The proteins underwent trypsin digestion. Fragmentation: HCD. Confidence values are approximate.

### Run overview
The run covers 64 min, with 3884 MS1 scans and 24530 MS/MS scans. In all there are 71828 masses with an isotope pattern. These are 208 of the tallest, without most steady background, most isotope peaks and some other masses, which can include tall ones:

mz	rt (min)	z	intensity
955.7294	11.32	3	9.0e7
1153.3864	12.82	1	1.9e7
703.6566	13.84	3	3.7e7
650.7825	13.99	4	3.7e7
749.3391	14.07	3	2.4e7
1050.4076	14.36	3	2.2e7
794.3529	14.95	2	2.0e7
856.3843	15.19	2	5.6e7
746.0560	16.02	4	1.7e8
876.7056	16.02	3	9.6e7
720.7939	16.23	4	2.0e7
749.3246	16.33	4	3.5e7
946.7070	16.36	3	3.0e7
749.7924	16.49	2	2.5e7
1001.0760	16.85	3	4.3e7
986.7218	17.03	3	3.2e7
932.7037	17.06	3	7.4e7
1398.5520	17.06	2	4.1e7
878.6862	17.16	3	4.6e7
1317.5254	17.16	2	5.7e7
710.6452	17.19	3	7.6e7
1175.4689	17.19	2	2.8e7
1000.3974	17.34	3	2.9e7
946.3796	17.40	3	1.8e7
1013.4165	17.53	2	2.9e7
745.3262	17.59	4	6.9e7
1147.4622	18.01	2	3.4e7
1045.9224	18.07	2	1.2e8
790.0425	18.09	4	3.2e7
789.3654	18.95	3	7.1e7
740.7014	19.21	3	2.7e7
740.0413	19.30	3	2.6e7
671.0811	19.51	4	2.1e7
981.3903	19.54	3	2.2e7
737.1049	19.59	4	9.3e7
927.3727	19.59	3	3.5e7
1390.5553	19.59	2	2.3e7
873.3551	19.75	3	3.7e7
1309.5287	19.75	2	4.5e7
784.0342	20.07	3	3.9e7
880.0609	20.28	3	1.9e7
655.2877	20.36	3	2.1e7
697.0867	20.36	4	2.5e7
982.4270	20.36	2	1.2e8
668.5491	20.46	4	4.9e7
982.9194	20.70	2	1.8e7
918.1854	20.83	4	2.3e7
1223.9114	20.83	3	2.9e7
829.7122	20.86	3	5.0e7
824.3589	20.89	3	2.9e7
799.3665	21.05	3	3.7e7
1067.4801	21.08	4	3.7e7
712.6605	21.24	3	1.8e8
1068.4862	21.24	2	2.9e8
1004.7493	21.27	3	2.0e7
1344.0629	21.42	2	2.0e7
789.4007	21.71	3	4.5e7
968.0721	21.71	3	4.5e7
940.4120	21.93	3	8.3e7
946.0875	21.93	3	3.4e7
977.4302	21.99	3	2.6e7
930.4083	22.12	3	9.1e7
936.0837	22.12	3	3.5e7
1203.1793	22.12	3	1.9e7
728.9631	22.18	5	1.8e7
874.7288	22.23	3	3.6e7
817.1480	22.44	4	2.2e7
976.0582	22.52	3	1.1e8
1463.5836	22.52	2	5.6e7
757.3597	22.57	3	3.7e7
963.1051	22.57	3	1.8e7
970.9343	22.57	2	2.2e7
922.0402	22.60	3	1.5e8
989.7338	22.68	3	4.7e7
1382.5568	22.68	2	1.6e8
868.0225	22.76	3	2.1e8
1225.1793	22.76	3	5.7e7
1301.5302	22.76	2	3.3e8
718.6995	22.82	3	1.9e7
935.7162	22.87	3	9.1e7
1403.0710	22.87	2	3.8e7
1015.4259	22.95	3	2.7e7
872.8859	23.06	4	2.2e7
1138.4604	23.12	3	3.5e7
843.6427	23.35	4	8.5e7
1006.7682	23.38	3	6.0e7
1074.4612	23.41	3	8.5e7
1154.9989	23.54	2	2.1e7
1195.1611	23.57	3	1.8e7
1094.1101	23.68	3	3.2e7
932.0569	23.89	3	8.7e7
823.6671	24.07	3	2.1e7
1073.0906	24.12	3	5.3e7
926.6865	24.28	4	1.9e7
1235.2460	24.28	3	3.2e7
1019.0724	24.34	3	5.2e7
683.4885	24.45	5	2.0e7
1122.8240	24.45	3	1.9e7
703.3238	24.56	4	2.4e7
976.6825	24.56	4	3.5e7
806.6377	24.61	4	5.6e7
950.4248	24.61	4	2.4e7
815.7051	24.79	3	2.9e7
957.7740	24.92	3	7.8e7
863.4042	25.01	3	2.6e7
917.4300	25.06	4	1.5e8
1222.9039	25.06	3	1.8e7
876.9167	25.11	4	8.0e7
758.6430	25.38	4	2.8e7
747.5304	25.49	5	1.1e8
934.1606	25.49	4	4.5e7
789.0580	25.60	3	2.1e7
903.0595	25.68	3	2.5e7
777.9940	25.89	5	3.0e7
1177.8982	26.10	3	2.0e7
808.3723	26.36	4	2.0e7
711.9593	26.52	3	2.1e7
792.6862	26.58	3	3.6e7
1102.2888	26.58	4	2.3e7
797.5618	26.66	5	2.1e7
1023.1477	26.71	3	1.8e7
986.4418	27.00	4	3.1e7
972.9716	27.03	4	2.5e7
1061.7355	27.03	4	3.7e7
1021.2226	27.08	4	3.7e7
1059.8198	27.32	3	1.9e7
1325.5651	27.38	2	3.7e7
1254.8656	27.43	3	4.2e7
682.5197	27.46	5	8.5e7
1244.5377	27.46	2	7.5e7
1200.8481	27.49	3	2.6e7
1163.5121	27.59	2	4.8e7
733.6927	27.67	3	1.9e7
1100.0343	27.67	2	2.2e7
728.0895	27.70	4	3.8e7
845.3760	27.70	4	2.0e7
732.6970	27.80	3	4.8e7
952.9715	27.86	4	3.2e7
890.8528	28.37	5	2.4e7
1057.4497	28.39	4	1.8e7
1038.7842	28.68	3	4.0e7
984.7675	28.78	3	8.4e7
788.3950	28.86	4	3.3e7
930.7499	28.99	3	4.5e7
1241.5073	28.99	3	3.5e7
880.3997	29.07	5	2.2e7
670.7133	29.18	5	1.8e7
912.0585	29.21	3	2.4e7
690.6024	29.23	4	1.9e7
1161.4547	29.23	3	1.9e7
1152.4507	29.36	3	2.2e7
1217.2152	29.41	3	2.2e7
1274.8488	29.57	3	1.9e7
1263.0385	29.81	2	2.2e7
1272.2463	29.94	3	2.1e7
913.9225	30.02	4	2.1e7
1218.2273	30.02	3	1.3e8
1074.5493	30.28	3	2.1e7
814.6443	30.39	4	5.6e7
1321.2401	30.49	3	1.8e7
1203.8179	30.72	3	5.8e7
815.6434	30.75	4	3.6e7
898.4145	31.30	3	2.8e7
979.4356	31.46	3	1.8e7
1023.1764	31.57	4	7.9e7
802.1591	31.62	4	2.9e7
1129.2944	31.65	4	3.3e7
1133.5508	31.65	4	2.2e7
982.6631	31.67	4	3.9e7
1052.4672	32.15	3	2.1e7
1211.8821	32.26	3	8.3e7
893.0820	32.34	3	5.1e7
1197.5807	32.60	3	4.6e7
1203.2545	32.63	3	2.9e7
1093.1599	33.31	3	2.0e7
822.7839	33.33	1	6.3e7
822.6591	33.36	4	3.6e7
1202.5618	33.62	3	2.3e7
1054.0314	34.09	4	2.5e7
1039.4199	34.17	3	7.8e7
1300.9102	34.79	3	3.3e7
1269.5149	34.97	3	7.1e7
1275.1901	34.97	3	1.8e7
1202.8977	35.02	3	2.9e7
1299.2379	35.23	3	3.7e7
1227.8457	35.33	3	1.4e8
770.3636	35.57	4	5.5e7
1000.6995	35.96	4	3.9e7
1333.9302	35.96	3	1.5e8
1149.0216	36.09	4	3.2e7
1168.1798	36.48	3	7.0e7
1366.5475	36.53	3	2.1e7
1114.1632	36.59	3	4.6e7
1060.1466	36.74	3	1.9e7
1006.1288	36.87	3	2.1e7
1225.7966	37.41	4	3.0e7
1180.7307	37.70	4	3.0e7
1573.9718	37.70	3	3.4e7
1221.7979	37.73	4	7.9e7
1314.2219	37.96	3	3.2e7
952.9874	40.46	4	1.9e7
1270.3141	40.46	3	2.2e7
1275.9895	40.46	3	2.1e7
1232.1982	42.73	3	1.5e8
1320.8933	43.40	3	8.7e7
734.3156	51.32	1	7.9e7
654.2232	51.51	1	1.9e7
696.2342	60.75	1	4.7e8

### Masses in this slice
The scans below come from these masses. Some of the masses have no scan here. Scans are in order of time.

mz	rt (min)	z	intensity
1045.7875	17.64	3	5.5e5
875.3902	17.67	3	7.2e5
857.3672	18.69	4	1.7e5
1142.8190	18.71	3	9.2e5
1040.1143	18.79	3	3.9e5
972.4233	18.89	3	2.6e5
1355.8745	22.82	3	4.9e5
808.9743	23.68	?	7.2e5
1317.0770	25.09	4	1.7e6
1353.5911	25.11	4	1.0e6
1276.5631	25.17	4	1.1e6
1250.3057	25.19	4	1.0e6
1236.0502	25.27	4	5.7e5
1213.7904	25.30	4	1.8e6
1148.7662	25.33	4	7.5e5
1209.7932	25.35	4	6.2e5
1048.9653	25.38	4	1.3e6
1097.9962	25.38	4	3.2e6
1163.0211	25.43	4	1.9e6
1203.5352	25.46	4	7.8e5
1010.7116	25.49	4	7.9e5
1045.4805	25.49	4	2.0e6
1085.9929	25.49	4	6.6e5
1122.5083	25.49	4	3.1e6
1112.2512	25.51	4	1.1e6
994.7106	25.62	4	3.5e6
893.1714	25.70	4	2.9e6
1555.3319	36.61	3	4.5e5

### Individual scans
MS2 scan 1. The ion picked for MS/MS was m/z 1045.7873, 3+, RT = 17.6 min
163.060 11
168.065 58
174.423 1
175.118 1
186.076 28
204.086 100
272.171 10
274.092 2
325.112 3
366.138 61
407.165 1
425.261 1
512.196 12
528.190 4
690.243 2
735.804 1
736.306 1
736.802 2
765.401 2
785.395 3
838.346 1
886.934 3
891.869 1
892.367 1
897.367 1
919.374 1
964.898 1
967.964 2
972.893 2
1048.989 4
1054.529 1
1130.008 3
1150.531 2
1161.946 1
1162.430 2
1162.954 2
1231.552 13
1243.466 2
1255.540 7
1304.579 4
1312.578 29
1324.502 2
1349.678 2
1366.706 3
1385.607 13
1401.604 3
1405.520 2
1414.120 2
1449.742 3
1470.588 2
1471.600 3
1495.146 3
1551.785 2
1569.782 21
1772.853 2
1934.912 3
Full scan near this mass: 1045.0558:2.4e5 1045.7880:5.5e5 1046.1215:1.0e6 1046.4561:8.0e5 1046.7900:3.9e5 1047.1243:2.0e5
Candidate sequences:
1. VVN(HexNAc4Hex5Fuc1)STTGPGEHLR (prob. 90%)
Fragment ions: y1+ at 175.118; y3+ at 425.261; y7+ at 765.401; y10+ at 1054.529; HexNAc-2H2O at 168.065; HexNAc-H2O at 186.076; HexNAc at 204.086; HexHexNAc at 366.138; HexHexNAcFuc at 512.196; Hex2HexNAc at 528.190; Y1++ at 785.395; Y2++ at 886.934; Y3++ at 967.964; Y4++ at 1048.989; Y5++ at 1130.008; Y0+ at 1366.706; Y1+ at 1569.782; Y2+ at 1772.853; Y3+ at 1934.912

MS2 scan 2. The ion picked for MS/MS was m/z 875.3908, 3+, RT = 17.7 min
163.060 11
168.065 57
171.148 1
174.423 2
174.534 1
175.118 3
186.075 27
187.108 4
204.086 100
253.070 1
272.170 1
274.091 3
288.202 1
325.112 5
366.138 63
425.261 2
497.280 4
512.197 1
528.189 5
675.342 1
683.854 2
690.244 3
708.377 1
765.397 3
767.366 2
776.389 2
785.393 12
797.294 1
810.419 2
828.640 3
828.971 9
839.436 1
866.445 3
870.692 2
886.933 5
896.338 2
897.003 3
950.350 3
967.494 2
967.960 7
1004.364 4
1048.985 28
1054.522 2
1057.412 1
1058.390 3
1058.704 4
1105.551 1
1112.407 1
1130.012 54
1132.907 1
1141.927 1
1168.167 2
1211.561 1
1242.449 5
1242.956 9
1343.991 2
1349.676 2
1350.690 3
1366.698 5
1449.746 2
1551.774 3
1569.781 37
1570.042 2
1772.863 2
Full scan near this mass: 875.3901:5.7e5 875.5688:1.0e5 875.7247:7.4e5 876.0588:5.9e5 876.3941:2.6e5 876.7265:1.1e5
Candidate sequences:
1. VVNSTTGPGEHLR, glycosylated (about 1257 Da of glycan, composition uncertain) (prob. 90%)
Fragment ions: y1+ at 175.118; y2+ at 288.202; y3+ at 425.261; y6+ at 708.377; y7+ at 765.397; y8+ at 866.445; y9+ at 967.494; y10+ at 1054.522; a2+ at 171.148; HexNAc-2H2O at 168.065; HexNAc-H2O at 186.075; HexNAc at 204.086; HexHexNAc at 366.138; Hex2HexNAc at 528.189; Y0++ at 683.854; Y1++ at 785.393; Y2++ at 886.933; Y3++ at 967.960; Y4++ at 1048.985; Y5++ at 1130.012; Y0+ at 1366.698; Y1+ at 1569.781; Y2+ at 1772.863

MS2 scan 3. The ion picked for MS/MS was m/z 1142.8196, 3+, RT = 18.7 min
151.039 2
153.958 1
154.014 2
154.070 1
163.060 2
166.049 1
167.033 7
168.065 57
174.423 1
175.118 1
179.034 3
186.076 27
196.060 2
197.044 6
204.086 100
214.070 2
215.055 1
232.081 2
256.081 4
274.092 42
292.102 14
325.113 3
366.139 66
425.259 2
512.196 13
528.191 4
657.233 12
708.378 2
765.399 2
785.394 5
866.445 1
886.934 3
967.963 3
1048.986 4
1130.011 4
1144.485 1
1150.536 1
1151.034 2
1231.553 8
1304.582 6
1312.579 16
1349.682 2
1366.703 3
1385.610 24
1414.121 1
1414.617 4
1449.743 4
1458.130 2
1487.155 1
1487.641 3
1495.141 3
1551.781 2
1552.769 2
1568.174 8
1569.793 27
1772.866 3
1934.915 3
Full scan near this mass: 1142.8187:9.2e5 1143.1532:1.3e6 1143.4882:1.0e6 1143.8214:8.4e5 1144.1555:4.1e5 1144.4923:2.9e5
Candidate sequences:
1. VVN(HexNAc4Hex5Fuc1NeuAc1)STTGPGEHLR (prob. 90%)
Fragment ions: y1+ at 175.118; y3+ at 425.259; y6+ at 708.378; y7+ at 765.399; y8+ at 866.445; HexNAc-2H2O at 168.065; HexNAc-H2O at 186.076; HexNAc at 204.086; NeuAc-H2O at 274.092; NeuAc at 292.102; HexHexNAc at 366.139; HexHexNAcFuc at 512.196; Hex2HexNAc at 528.191; HexHexNAcNeuAc at 657.233; Y1++ at 785.394; Y2++ at 886.934; Y3++ at 967.963; Y4++ at 1048.986; Y5++ at 1130.011; Y0+ at 1366.703; Y1+ at 1569.793; Y2+ at 1772.866; Y3+ at 1934.915

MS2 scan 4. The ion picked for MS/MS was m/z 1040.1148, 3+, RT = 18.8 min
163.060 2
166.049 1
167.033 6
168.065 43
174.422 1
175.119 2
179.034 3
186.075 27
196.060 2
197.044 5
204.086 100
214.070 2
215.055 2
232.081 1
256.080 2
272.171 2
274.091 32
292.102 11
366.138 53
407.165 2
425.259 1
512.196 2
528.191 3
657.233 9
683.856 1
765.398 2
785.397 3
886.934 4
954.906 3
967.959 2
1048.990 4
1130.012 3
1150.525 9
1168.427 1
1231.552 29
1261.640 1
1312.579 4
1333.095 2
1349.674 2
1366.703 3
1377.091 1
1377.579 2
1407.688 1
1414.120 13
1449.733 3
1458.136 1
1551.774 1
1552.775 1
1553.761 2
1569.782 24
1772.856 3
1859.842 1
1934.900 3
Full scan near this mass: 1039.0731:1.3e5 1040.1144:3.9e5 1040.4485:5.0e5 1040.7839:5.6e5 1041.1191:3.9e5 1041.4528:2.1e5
Candidate sequences:
1. VVNSTTGPGEHLR carrying about 1752 Da of N-glycan of unsettled composition (prob. 90%)
Fragment ions: y1+ at 175.119; y3+ at 425.259; y7+ at 765.398; HexNAc-2H2O at 168.065; HexNAc-H2O at 186.075; HexNAc at 204.086; NeuAc-H2O at 274.091; NeuAc at 292.102; HexHexNAc at 366.138; Hex2HexNAc at 528.191; HexHexNAcNeuAc at 657.233; Y0++ at 683.856; Y1++ at 785.397; Y2++ at 886.934; Y3++ at 967.959; Y4++ at 1048.990; Y5++ at 1130.012; Y0+ at 1366.703; Y1+ at 1569.782; Y2+ at 1772.856; Y3+ at 1934.900

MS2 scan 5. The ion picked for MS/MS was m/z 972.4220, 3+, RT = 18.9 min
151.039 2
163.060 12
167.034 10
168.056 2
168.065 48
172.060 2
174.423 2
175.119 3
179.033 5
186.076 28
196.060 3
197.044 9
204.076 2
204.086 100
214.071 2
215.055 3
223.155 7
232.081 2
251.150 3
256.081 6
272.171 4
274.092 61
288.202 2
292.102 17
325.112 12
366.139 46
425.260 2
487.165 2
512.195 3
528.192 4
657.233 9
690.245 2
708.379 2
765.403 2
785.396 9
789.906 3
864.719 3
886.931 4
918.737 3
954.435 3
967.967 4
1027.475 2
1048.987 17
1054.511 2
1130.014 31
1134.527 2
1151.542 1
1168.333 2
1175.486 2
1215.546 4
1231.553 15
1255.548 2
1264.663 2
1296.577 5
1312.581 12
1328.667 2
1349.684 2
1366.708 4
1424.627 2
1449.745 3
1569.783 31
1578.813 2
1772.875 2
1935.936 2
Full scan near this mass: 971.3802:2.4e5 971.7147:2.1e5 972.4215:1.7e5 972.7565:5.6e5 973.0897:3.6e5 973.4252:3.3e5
Candidate sequences:
1. VVNSTTGPGEHLR carrying about 1549 Da of N-glycan of unsettled composition (prob. 90%)
Fragment ions: y1+ at 175.119; y2+ at 288.202; y3+ at 425.260; y6+ at 708.379; y7+ at 765.403; y11-NH3+ at 1151.542; HexNAc-2H2O at 168.065; HexNAc-H2O at 186.076; HexNAc at 204.086; NeuAc-H2O at 274.092; NeuAc at 292.102; HexHexNAc at 366.139; Hex2HexNAc at 528.192; HexHexNAcNeuAc at 657.233; Y1++ at 785.396; Y2++ at 886.931; Y3++ at 967.967; Y4++ at 1048.987; Y5++ at 1130.014; Y0+ at 1366.708; Y1+ at 1569.783; Y2+ at 1772.875; internal HL-CO at 223.155; internal HL at 251.150

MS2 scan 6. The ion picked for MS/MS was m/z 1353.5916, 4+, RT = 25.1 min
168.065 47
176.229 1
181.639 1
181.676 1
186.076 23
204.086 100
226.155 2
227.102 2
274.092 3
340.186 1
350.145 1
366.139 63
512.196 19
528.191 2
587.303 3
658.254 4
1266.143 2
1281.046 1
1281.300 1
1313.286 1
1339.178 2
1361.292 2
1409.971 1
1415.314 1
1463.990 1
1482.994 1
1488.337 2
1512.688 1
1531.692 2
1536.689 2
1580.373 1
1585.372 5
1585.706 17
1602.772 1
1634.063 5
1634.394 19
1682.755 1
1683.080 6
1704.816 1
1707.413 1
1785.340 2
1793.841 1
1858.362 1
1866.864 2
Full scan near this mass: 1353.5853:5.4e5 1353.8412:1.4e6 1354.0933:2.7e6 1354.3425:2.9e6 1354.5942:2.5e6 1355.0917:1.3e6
Candidate sequences: unknown

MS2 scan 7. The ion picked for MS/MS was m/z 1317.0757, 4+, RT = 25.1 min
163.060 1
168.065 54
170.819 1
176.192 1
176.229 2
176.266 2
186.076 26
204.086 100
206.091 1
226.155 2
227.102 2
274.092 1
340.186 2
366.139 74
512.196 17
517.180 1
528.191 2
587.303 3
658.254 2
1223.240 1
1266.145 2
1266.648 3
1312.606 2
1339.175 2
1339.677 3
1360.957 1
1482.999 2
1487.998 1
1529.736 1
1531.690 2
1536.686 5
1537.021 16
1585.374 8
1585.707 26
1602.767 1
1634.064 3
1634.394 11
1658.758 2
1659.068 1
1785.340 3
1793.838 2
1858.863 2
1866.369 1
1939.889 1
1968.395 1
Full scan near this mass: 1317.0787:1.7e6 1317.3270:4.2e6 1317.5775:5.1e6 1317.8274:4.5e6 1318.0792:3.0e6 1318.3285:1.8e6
Candidate sequences: no confident match

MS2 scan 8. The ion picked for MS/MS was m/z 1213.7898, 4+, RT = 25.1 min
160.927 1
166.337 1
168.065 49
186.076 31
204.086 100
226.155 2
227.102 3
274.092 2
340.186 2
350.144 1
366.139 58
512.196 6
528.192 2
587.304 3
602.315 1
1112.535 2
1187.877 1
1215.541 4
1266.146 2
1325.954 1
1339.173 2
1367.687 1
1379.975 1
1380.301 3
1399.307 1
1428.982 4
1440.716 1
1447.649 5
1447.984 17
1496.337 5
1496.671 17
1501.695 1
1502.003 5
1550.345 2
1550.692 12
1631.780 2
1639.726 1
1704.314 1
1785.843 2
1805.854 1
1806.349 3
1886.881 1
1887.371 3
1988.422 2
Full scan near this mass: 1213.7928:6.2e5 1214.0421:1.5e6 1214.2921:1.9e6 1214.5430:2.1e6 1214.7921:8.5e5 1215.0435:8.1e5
Candidate sequences: unidentified

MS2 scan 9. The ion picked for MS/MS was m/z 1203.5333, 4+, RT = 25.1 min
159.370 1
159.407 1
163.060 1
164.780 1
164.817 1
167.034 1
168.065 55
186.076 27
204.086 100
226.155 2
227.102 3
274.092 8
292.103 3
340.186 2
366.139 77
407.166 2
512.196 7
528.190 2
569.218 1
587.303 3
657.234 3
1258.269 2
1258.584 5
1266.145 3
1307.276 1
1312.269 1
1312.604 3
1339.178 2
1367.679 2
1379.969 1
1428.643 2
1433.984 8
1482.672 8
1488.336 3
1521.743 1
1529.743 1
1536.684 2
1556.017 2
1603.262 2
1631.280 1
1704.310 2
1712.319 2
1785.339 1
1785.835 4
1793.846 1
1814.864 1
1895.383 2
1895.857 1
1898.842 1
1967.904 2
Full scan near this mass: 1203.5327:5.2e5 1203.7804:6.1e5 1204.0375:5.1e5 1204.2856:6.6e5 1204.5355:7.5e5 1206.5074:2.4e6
Candidate sequences: no peptide assigned

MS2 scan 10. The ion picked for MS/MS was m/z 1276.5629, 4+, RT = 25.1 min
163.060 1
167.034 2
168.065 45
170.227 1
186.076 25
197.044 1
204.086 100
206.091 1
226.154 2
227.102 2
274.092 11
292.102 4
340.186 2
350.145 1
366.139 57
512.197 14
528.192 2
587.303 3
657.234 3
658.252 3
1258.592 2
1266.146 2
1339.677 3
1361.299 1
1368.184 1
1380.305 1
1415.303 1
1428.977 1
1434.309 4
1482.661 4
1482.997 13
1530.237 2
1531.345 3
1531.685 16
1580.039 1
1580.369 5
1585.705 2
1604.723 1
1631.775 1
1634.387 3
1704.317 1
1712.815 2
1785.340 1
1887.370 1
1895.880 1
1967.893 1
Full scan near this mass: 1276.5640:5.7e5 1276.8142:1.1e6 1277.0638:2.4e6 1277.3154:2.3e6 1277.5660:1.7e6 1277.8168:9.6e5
Candidate sequences: unknown

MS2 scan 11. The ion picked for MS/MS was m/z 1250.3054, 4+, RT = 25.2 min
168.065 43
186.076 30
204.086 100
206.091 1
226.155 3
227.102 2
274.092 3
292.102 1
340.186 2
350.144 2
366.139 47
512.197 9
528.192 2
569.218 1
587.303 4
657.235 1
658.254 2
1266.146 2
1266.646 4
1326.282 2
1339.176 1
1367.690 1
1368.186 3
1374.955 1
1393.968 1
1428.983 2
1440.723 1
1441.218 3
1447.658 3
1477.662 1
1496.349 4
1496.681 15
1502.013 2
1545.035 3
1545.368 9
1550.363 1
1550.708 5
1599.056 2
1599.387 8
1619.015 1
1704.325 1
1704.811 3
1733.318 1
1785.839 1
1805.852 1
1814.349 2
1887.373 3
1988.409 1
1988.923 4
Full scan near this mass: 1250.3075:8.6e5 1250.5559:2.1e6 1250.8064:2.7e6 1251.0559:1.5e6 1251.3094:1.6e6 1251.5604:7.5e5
Candidate sequences: not identified

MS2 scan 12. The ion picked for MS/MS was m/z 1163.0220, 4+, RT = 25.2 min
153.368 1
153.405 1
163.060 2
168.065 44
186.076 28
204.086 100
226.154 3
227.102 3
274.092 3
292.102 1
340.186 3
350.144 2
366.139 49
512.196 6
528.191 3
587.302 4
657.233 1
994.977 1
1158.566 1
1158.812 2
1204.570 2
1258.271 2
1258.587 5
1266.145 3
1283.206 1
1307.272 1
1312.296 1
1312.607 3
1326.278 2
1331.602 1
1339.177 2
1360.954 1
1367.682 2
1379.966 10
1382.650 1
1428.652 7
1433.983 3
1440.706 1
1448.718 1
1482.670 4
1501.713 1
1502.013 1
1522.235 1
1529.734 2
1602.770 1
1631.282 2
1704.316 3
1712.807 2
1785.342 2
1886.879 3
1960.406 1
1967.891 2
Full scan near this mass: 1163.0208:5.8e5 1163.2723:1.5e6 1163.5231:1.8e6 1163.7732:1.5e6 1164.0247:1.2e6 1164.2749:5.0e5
Candidate sequences: no peptide assigned

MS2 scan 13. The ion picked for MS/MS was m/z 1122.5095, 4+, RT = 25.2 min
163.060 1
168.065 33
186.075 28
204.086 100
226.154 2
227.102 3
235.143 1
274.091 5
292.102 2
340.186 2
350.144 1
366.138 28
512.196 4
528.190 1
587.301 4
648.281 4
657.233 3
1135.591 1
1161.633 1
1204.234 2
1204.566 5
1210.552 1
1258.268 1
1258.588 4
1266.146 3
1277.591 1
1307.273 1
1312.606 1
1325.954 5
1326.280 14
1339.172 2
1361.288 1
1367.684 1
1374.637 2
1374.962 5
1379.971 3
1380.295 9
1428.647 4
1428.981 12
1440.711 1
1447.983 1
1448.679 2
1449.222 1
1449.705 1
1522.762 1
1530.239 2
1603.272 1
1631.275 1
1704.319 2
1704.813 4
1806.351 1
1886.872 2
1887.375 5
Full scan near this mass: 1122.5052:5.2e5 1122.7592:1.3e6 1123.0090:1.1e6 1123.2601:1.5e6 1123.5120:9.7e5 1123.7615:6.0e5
Candidate sequences: unidentified

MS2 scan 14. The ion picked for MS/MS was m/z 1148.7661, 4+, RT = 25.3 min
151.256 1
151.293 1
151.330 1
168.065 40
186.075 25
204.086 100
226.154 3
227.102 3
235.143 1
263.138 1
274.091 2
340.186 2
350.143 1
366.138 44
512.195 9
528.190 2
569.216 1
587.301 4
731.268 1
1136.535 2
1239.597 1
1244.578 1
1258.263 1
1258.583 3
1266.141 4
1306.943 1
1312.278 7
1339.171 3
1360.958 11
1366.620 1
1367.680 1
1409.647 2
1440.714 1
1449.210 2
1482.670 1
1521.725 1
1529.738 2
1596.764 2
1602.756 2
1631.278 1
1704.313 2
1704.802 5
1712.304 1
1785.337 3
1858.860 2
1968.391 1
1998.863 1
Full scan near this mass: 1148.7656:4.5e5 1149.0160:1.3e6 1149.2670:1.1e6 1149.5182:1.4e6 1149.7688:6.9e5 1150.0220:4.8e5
Candidate sequences: no reliable match

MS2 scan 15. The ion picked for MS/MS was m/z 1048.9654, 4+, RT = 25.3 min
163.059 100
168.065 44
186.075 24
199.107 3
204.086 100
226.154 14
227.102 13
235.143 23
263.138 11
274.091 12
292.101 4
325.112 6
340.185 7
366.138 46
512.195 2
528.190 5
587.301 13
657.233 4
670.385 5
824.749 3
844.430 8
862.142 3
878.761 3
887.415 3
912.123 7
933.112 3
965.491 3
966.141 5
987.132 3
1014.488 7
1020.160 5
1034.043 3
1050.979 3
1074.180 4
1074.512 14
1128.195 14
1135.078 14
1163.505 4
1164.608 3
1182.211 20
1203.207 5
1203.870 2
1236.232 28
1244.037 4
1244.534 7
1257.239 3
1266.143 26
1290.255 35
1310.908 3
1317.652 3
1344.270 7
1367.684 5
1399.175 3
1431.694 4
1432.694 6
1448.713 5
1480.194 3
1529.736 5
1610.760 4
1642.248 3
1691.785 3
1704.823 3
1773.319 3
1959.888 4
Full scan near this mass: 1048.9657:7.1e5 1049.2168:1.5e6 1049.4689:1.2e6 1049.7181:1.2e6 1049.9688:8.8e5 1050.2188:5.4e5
Candidate sequences:
1. VYPELPKPSISSNNSKPVEDK, glycosylated (about 1865 Da of glycan, composition uncertain) (prob. 90%)
Fragment ions: y5+ at 587.301; y12+ at 1317.652; b2+ at 263.138; b19++ at 1034.043; a2+ at 235.143; HexNAc-2H2O at 168.065; HexNAc-H2O at 186.075; HexNAc at 204.086; HexHexNAc at 366.138; Hex2HexNAc at 528.190; Y1+++ at 844.430; Y2+++ at 912.123; Y3+++ at 966.141; Y4+++ at 1020.160; Y5+++ at 1074.180; Y0++ at 1164.608; Y1++ at 1266.143; Y2++ at 1367.684; Y3++ at 1448.713; Y4++ at 1529.736; Y5++ at 1610.760; internal PE-CO at 199.107; internal PK at 226.154; internal PE at 227.102; internal PEL at 340.185; Y5+++ isotope at 1074.512

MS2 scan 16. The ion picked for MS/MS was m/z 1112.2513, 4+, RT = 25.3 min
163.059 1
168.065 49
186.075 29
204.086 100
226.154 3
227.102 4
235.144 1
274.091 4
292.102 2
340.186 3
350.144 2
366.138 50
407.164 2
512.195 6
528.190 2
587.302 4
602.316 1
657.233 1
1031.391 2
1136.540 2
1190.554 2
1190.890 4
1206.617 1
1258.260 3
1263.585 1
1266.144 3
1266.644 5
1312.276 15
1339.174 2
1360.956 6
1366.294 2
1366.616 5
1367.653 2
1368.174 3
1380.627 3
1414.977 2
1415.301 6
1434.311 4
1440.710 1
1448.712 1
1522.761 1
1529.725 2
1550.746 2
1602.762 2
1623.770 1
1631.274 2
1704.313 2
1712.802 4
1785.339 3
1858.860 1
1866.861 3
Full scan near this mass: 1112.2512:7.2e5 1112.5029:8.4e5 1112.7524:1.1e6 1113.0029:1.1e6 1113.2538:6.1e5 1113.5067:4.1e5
Candidate sequences: unknown

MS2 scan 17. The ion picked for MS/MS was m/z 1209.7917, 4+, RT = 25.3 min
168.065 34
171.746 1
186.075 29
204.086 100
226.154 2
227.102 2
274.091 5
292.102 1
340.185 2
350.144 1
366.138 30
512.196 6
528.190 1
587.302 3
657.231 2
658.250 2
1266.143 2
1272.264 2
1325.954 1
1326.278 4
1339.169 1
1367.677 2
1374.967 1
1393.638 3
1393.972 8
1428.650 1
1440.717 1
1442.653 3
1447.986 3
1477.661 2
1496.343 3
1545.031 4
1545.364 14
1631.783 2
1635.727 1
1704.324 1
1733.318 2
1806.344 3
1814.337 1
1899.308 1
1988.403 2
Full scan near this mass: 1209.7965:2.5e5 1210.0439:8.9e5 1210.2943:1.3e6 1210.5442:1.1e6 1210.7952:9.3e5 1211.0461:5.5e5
Candidate sequences: no peptide assigned

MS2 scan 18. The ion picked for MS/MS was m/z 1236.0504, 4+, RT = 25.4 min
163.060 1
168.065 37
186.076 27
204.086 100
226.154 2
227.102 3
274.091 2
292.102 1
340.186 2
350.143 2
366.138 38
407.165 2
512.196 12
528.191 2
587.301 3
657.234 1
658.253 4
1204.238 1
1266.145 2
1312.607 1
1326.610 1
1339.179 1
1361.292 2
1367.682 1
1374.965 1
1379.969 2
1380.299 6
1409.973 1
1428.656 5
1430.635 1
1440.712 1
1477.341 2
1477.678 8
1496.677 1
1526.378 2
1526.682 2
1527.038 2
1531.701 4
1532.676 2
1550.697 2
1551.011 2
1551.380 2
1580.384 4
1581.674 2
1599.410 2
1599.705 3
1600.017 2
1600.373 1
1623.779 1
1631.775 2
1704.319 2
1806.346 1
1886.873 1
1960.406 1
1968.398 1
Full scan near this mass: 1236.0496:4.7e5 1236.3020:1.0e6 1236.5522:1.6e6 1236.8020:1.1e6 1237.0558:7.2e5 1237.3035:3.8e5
Candidate sequences: no peptide assigned

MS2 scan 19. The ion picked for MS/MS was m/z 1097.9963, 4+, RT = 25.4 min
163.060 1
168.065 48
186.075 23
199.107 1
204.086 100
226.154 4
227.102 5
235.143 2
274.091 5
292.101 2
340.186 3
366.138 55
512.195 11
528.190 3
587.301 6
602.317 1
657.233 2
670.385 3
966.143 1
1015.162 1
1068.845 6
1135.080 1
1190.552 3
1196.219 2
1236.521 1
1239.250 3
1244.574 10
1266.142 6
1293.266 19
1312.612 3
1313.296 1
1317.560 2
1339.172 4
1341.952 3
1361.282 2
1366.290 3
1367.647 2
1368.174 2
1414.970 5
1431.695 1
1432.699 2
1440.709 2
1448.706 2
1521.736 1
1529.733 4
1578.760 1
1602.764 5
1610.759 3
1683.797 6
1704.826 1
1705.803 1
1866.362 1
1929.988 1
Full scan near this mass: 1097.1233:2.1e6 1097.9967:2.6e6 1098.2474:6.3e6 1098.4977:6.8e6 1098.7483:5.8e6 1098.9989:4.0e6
Candidate sequences: unidentified

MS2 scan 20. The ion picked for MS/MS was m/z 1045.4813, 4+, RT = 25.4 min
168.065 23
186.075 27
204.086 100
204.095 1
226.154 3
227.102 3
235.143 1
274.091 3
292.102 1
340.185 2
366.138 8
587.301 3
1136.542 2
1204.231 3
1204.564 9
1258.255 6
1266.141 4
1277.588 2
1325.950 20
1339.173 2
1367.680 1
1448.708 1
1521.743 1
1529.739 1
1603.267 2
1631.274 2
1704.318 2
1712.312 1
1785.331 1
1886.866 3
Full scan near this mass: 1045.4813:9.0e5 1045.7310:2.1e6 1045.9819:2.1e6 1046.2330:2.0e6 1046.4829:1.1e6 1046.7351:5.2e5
Candidate sequences: no peptide assigned

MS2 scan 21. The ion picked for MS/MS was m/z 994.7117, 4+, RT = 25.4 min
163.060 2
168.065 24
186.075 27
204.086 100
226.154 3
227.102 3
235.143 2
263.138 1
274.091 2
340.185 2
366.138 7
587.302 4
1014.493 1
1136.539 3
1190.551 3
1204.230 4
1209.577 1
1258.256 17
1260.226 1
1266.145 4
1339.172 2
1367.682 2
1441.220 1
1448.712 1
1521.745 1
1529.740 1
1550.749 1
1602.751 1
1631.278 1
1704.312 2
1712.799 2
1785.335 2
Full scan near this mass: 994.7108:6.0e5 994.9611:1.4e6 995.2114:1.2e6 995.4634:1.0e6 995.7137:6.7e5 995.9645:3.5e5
Candidate sequences: no peptide assigned

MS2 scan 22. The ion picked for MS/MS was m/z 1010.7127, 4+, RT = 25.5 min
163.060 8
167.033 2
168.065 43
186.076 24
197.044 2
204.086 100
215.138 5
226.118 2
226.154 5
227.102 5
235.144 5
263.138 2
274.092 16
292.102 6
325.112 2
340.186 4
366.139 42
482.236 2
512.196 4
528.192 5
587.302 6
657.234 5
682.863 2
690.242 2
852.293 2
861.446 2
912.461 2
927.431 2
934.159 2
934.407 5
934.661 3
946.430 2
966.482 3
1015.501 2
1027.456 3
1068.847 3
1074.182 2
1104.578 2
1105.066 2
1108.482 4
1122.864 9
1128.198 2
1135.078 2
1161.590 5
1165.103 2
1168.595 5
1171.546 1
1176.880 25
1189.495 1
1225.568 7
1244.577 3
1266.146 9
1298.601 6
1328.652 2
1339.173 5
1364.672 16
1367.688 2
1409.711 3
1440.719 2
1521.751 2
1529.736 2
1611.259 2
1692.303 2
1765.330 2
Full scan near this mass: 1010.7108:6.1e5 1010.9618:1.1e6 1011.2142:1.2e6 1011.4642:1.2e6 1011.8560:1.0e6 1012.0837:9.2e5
Candidate sequences: no peptide assigned

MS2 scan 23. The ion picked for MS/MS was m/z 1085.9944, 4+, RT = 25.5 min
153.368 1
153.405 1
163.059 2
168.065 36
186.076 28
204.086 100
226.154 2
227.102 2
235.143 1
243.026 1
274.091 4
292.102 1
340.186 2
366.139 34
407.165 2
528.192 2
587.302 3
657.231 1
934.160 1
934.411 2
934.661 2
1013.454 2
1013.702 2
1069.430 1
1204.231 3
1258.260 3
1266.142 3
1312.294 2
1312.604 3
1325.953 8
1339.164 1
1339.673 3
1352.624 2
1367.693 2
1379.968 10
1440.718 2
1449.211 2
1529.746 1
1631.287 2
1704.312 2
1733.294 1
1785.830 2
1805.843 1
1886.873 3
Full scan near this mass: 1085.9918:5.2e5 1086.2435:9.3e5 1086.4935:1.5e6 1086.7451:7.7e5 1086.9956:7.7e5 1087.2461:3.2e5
Candidate sequences: no confident match

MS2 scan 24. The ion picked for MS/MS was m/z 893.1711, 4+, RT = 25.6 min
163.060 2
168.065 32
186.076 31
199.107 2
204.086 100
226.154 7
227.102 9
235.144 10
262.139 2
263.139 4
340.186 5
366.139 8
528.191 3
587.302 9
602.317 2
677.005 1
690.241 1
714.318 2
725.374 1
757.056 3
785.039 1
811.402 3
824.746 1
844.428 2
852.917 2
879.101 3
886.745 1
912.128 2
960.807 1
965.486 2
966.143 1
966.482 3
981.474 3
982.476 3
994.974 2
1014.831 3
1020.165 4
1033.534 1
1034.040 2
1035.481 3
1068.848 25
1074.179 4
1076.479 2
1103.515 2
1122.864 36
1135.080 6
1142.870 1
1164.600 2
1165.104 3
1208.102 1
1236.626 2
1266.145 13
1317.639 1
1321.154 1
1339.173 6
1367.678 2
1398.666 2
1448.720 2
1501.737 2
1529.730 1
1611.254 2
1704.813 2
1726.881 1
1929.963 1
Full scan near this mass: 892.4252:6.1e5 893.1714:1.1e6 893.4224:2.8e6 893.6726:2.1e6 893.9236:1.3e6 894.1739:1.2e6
Candidate sequences:
1. VYPELPKPSISSN(HexNAc3Hex3Fuc1)NSKPVEDK (prob. 90%)
Fragment ions: y2+ at 262.139; y5+ at 587.302; y14+ at 1501.737; y16+ at 1726.881; y19++ at 1033.534; b2+ at 263.139; b5+ at 602.317; b19++ at 1034.040; a2+ at 235.144; HexNAc-2H2O at 168.065; HexNAc-H2O at 186.076; HexNAc at 204.086; HexHexNAc at 366.139; Hex2HexNAc at 528.191; Y1+++ at 844.428; Y2+++ at 912.128; Y2+Fuc+++ at 960.807; Y3+++ at 966.143; Y4+++ at 1020.165; Y5+++ at 1074.179; Y0++ at 1164.600; Y1++ at 1266.145; Y1+Fuc++ at 1339.173; Y2++ at 1367.678; Y3++ at 1448.720; Y4++ at 1529.730; internal PE-CO at 199.107; internal PK at 226.154; internal PE at 227.102; internal PEL at 340.186; Y3+++ isotope at 966.482; Y0++ isotope at 1165.104

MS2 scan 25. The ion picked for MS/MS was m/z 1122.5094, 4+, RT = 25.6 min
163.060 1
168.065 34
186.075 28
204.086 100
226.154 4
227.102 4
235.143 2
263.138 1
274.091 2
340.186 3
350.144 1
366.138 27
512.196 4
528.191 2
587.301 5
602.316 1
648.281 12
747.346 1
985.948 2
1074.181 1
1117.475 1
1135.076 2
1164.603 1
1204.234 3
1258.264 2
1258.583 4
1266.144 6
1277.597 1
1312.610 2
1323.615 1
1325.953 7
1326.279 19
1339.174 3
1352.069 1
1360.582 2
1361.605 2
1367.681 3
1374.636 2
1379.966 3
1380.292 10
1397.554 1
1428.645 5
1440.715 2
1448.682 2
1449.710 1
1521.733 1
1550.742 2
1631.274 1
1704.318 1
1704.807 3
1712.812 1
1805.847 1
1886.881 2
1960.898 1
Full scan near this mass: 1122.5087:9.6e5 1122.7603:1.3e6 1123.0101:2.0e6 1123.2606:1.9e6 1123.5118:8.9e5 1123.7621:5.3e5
Candidate sequences: unknown

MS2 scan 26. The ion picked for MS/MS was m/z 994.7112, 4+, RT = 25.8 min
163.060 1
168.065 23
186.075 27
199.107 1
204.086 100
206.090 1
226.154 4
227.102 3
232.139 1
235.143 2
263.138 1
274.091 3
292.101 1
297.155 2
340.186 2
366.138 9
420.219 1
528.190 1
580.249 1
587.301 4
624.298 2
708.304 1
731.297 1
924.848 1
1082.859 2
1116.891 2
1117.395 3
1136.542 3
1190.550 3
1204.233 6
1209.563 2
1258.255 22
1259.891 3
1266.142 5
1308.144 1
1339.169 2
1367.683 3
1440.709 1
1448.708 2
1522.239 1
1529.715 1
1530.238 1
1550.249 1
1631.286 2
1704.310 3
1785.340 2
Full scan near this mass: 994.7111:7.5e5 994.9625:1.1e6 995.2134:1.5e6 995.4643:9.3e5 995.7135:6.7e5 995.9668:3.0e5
Candidate sequences: not identified

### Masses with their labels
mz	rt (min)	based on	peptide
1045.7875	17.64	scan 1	VVN(HexNAc4Hex5Fuc1)STTGPGEHLR
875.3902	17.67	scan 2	VVNSTTGPGEHLR, glycosylated (about 1257 Da of glycan, composition uncertain)
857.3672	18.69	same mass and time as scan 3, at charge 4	VVN(HexNAc4Hex5Fuc1NeuAc1)STTGPGEHLR
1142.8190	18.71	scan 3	VVN(HexNAc4Hex5Fuc1NeuAc1)STTGPGEHLR
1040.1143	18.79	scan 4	VVNSTTGPGEHLR plus an N-glycan near 1752 Da; its composition is open
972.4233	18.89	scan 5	VVNSTTGPGEHLR with an N-glycan of about 1549 Da, composition not settled
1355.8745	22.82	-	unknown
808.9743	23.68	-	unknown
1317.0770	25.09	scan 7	unknown
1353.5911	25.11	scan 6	unknown
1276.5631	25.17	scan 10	unknown
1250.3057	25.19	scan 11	unknown
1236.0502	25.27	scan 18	unknown
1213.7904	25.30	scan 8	unknown
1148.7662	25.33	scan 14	unknown
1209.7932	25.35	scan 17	unknown
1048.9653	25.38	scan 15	VYPELPKPSISSNNSKPVEDK plus an N-glycan near 1865 Da; its composition is open
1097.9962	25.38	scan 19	unknown
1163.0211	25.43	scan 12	unknown
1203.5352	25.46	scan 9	unknown
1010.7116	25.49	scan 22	unknown
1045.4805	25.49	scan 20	unknown
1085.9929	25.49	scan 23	unknown
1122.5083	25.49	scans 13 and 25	unknown
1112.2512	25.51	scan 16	unknown
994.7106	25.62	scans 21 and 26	unknown
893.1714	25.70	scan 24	VYPELPKPSISSN(HexNAc3Hex3Fuc1)NSKPVEDK
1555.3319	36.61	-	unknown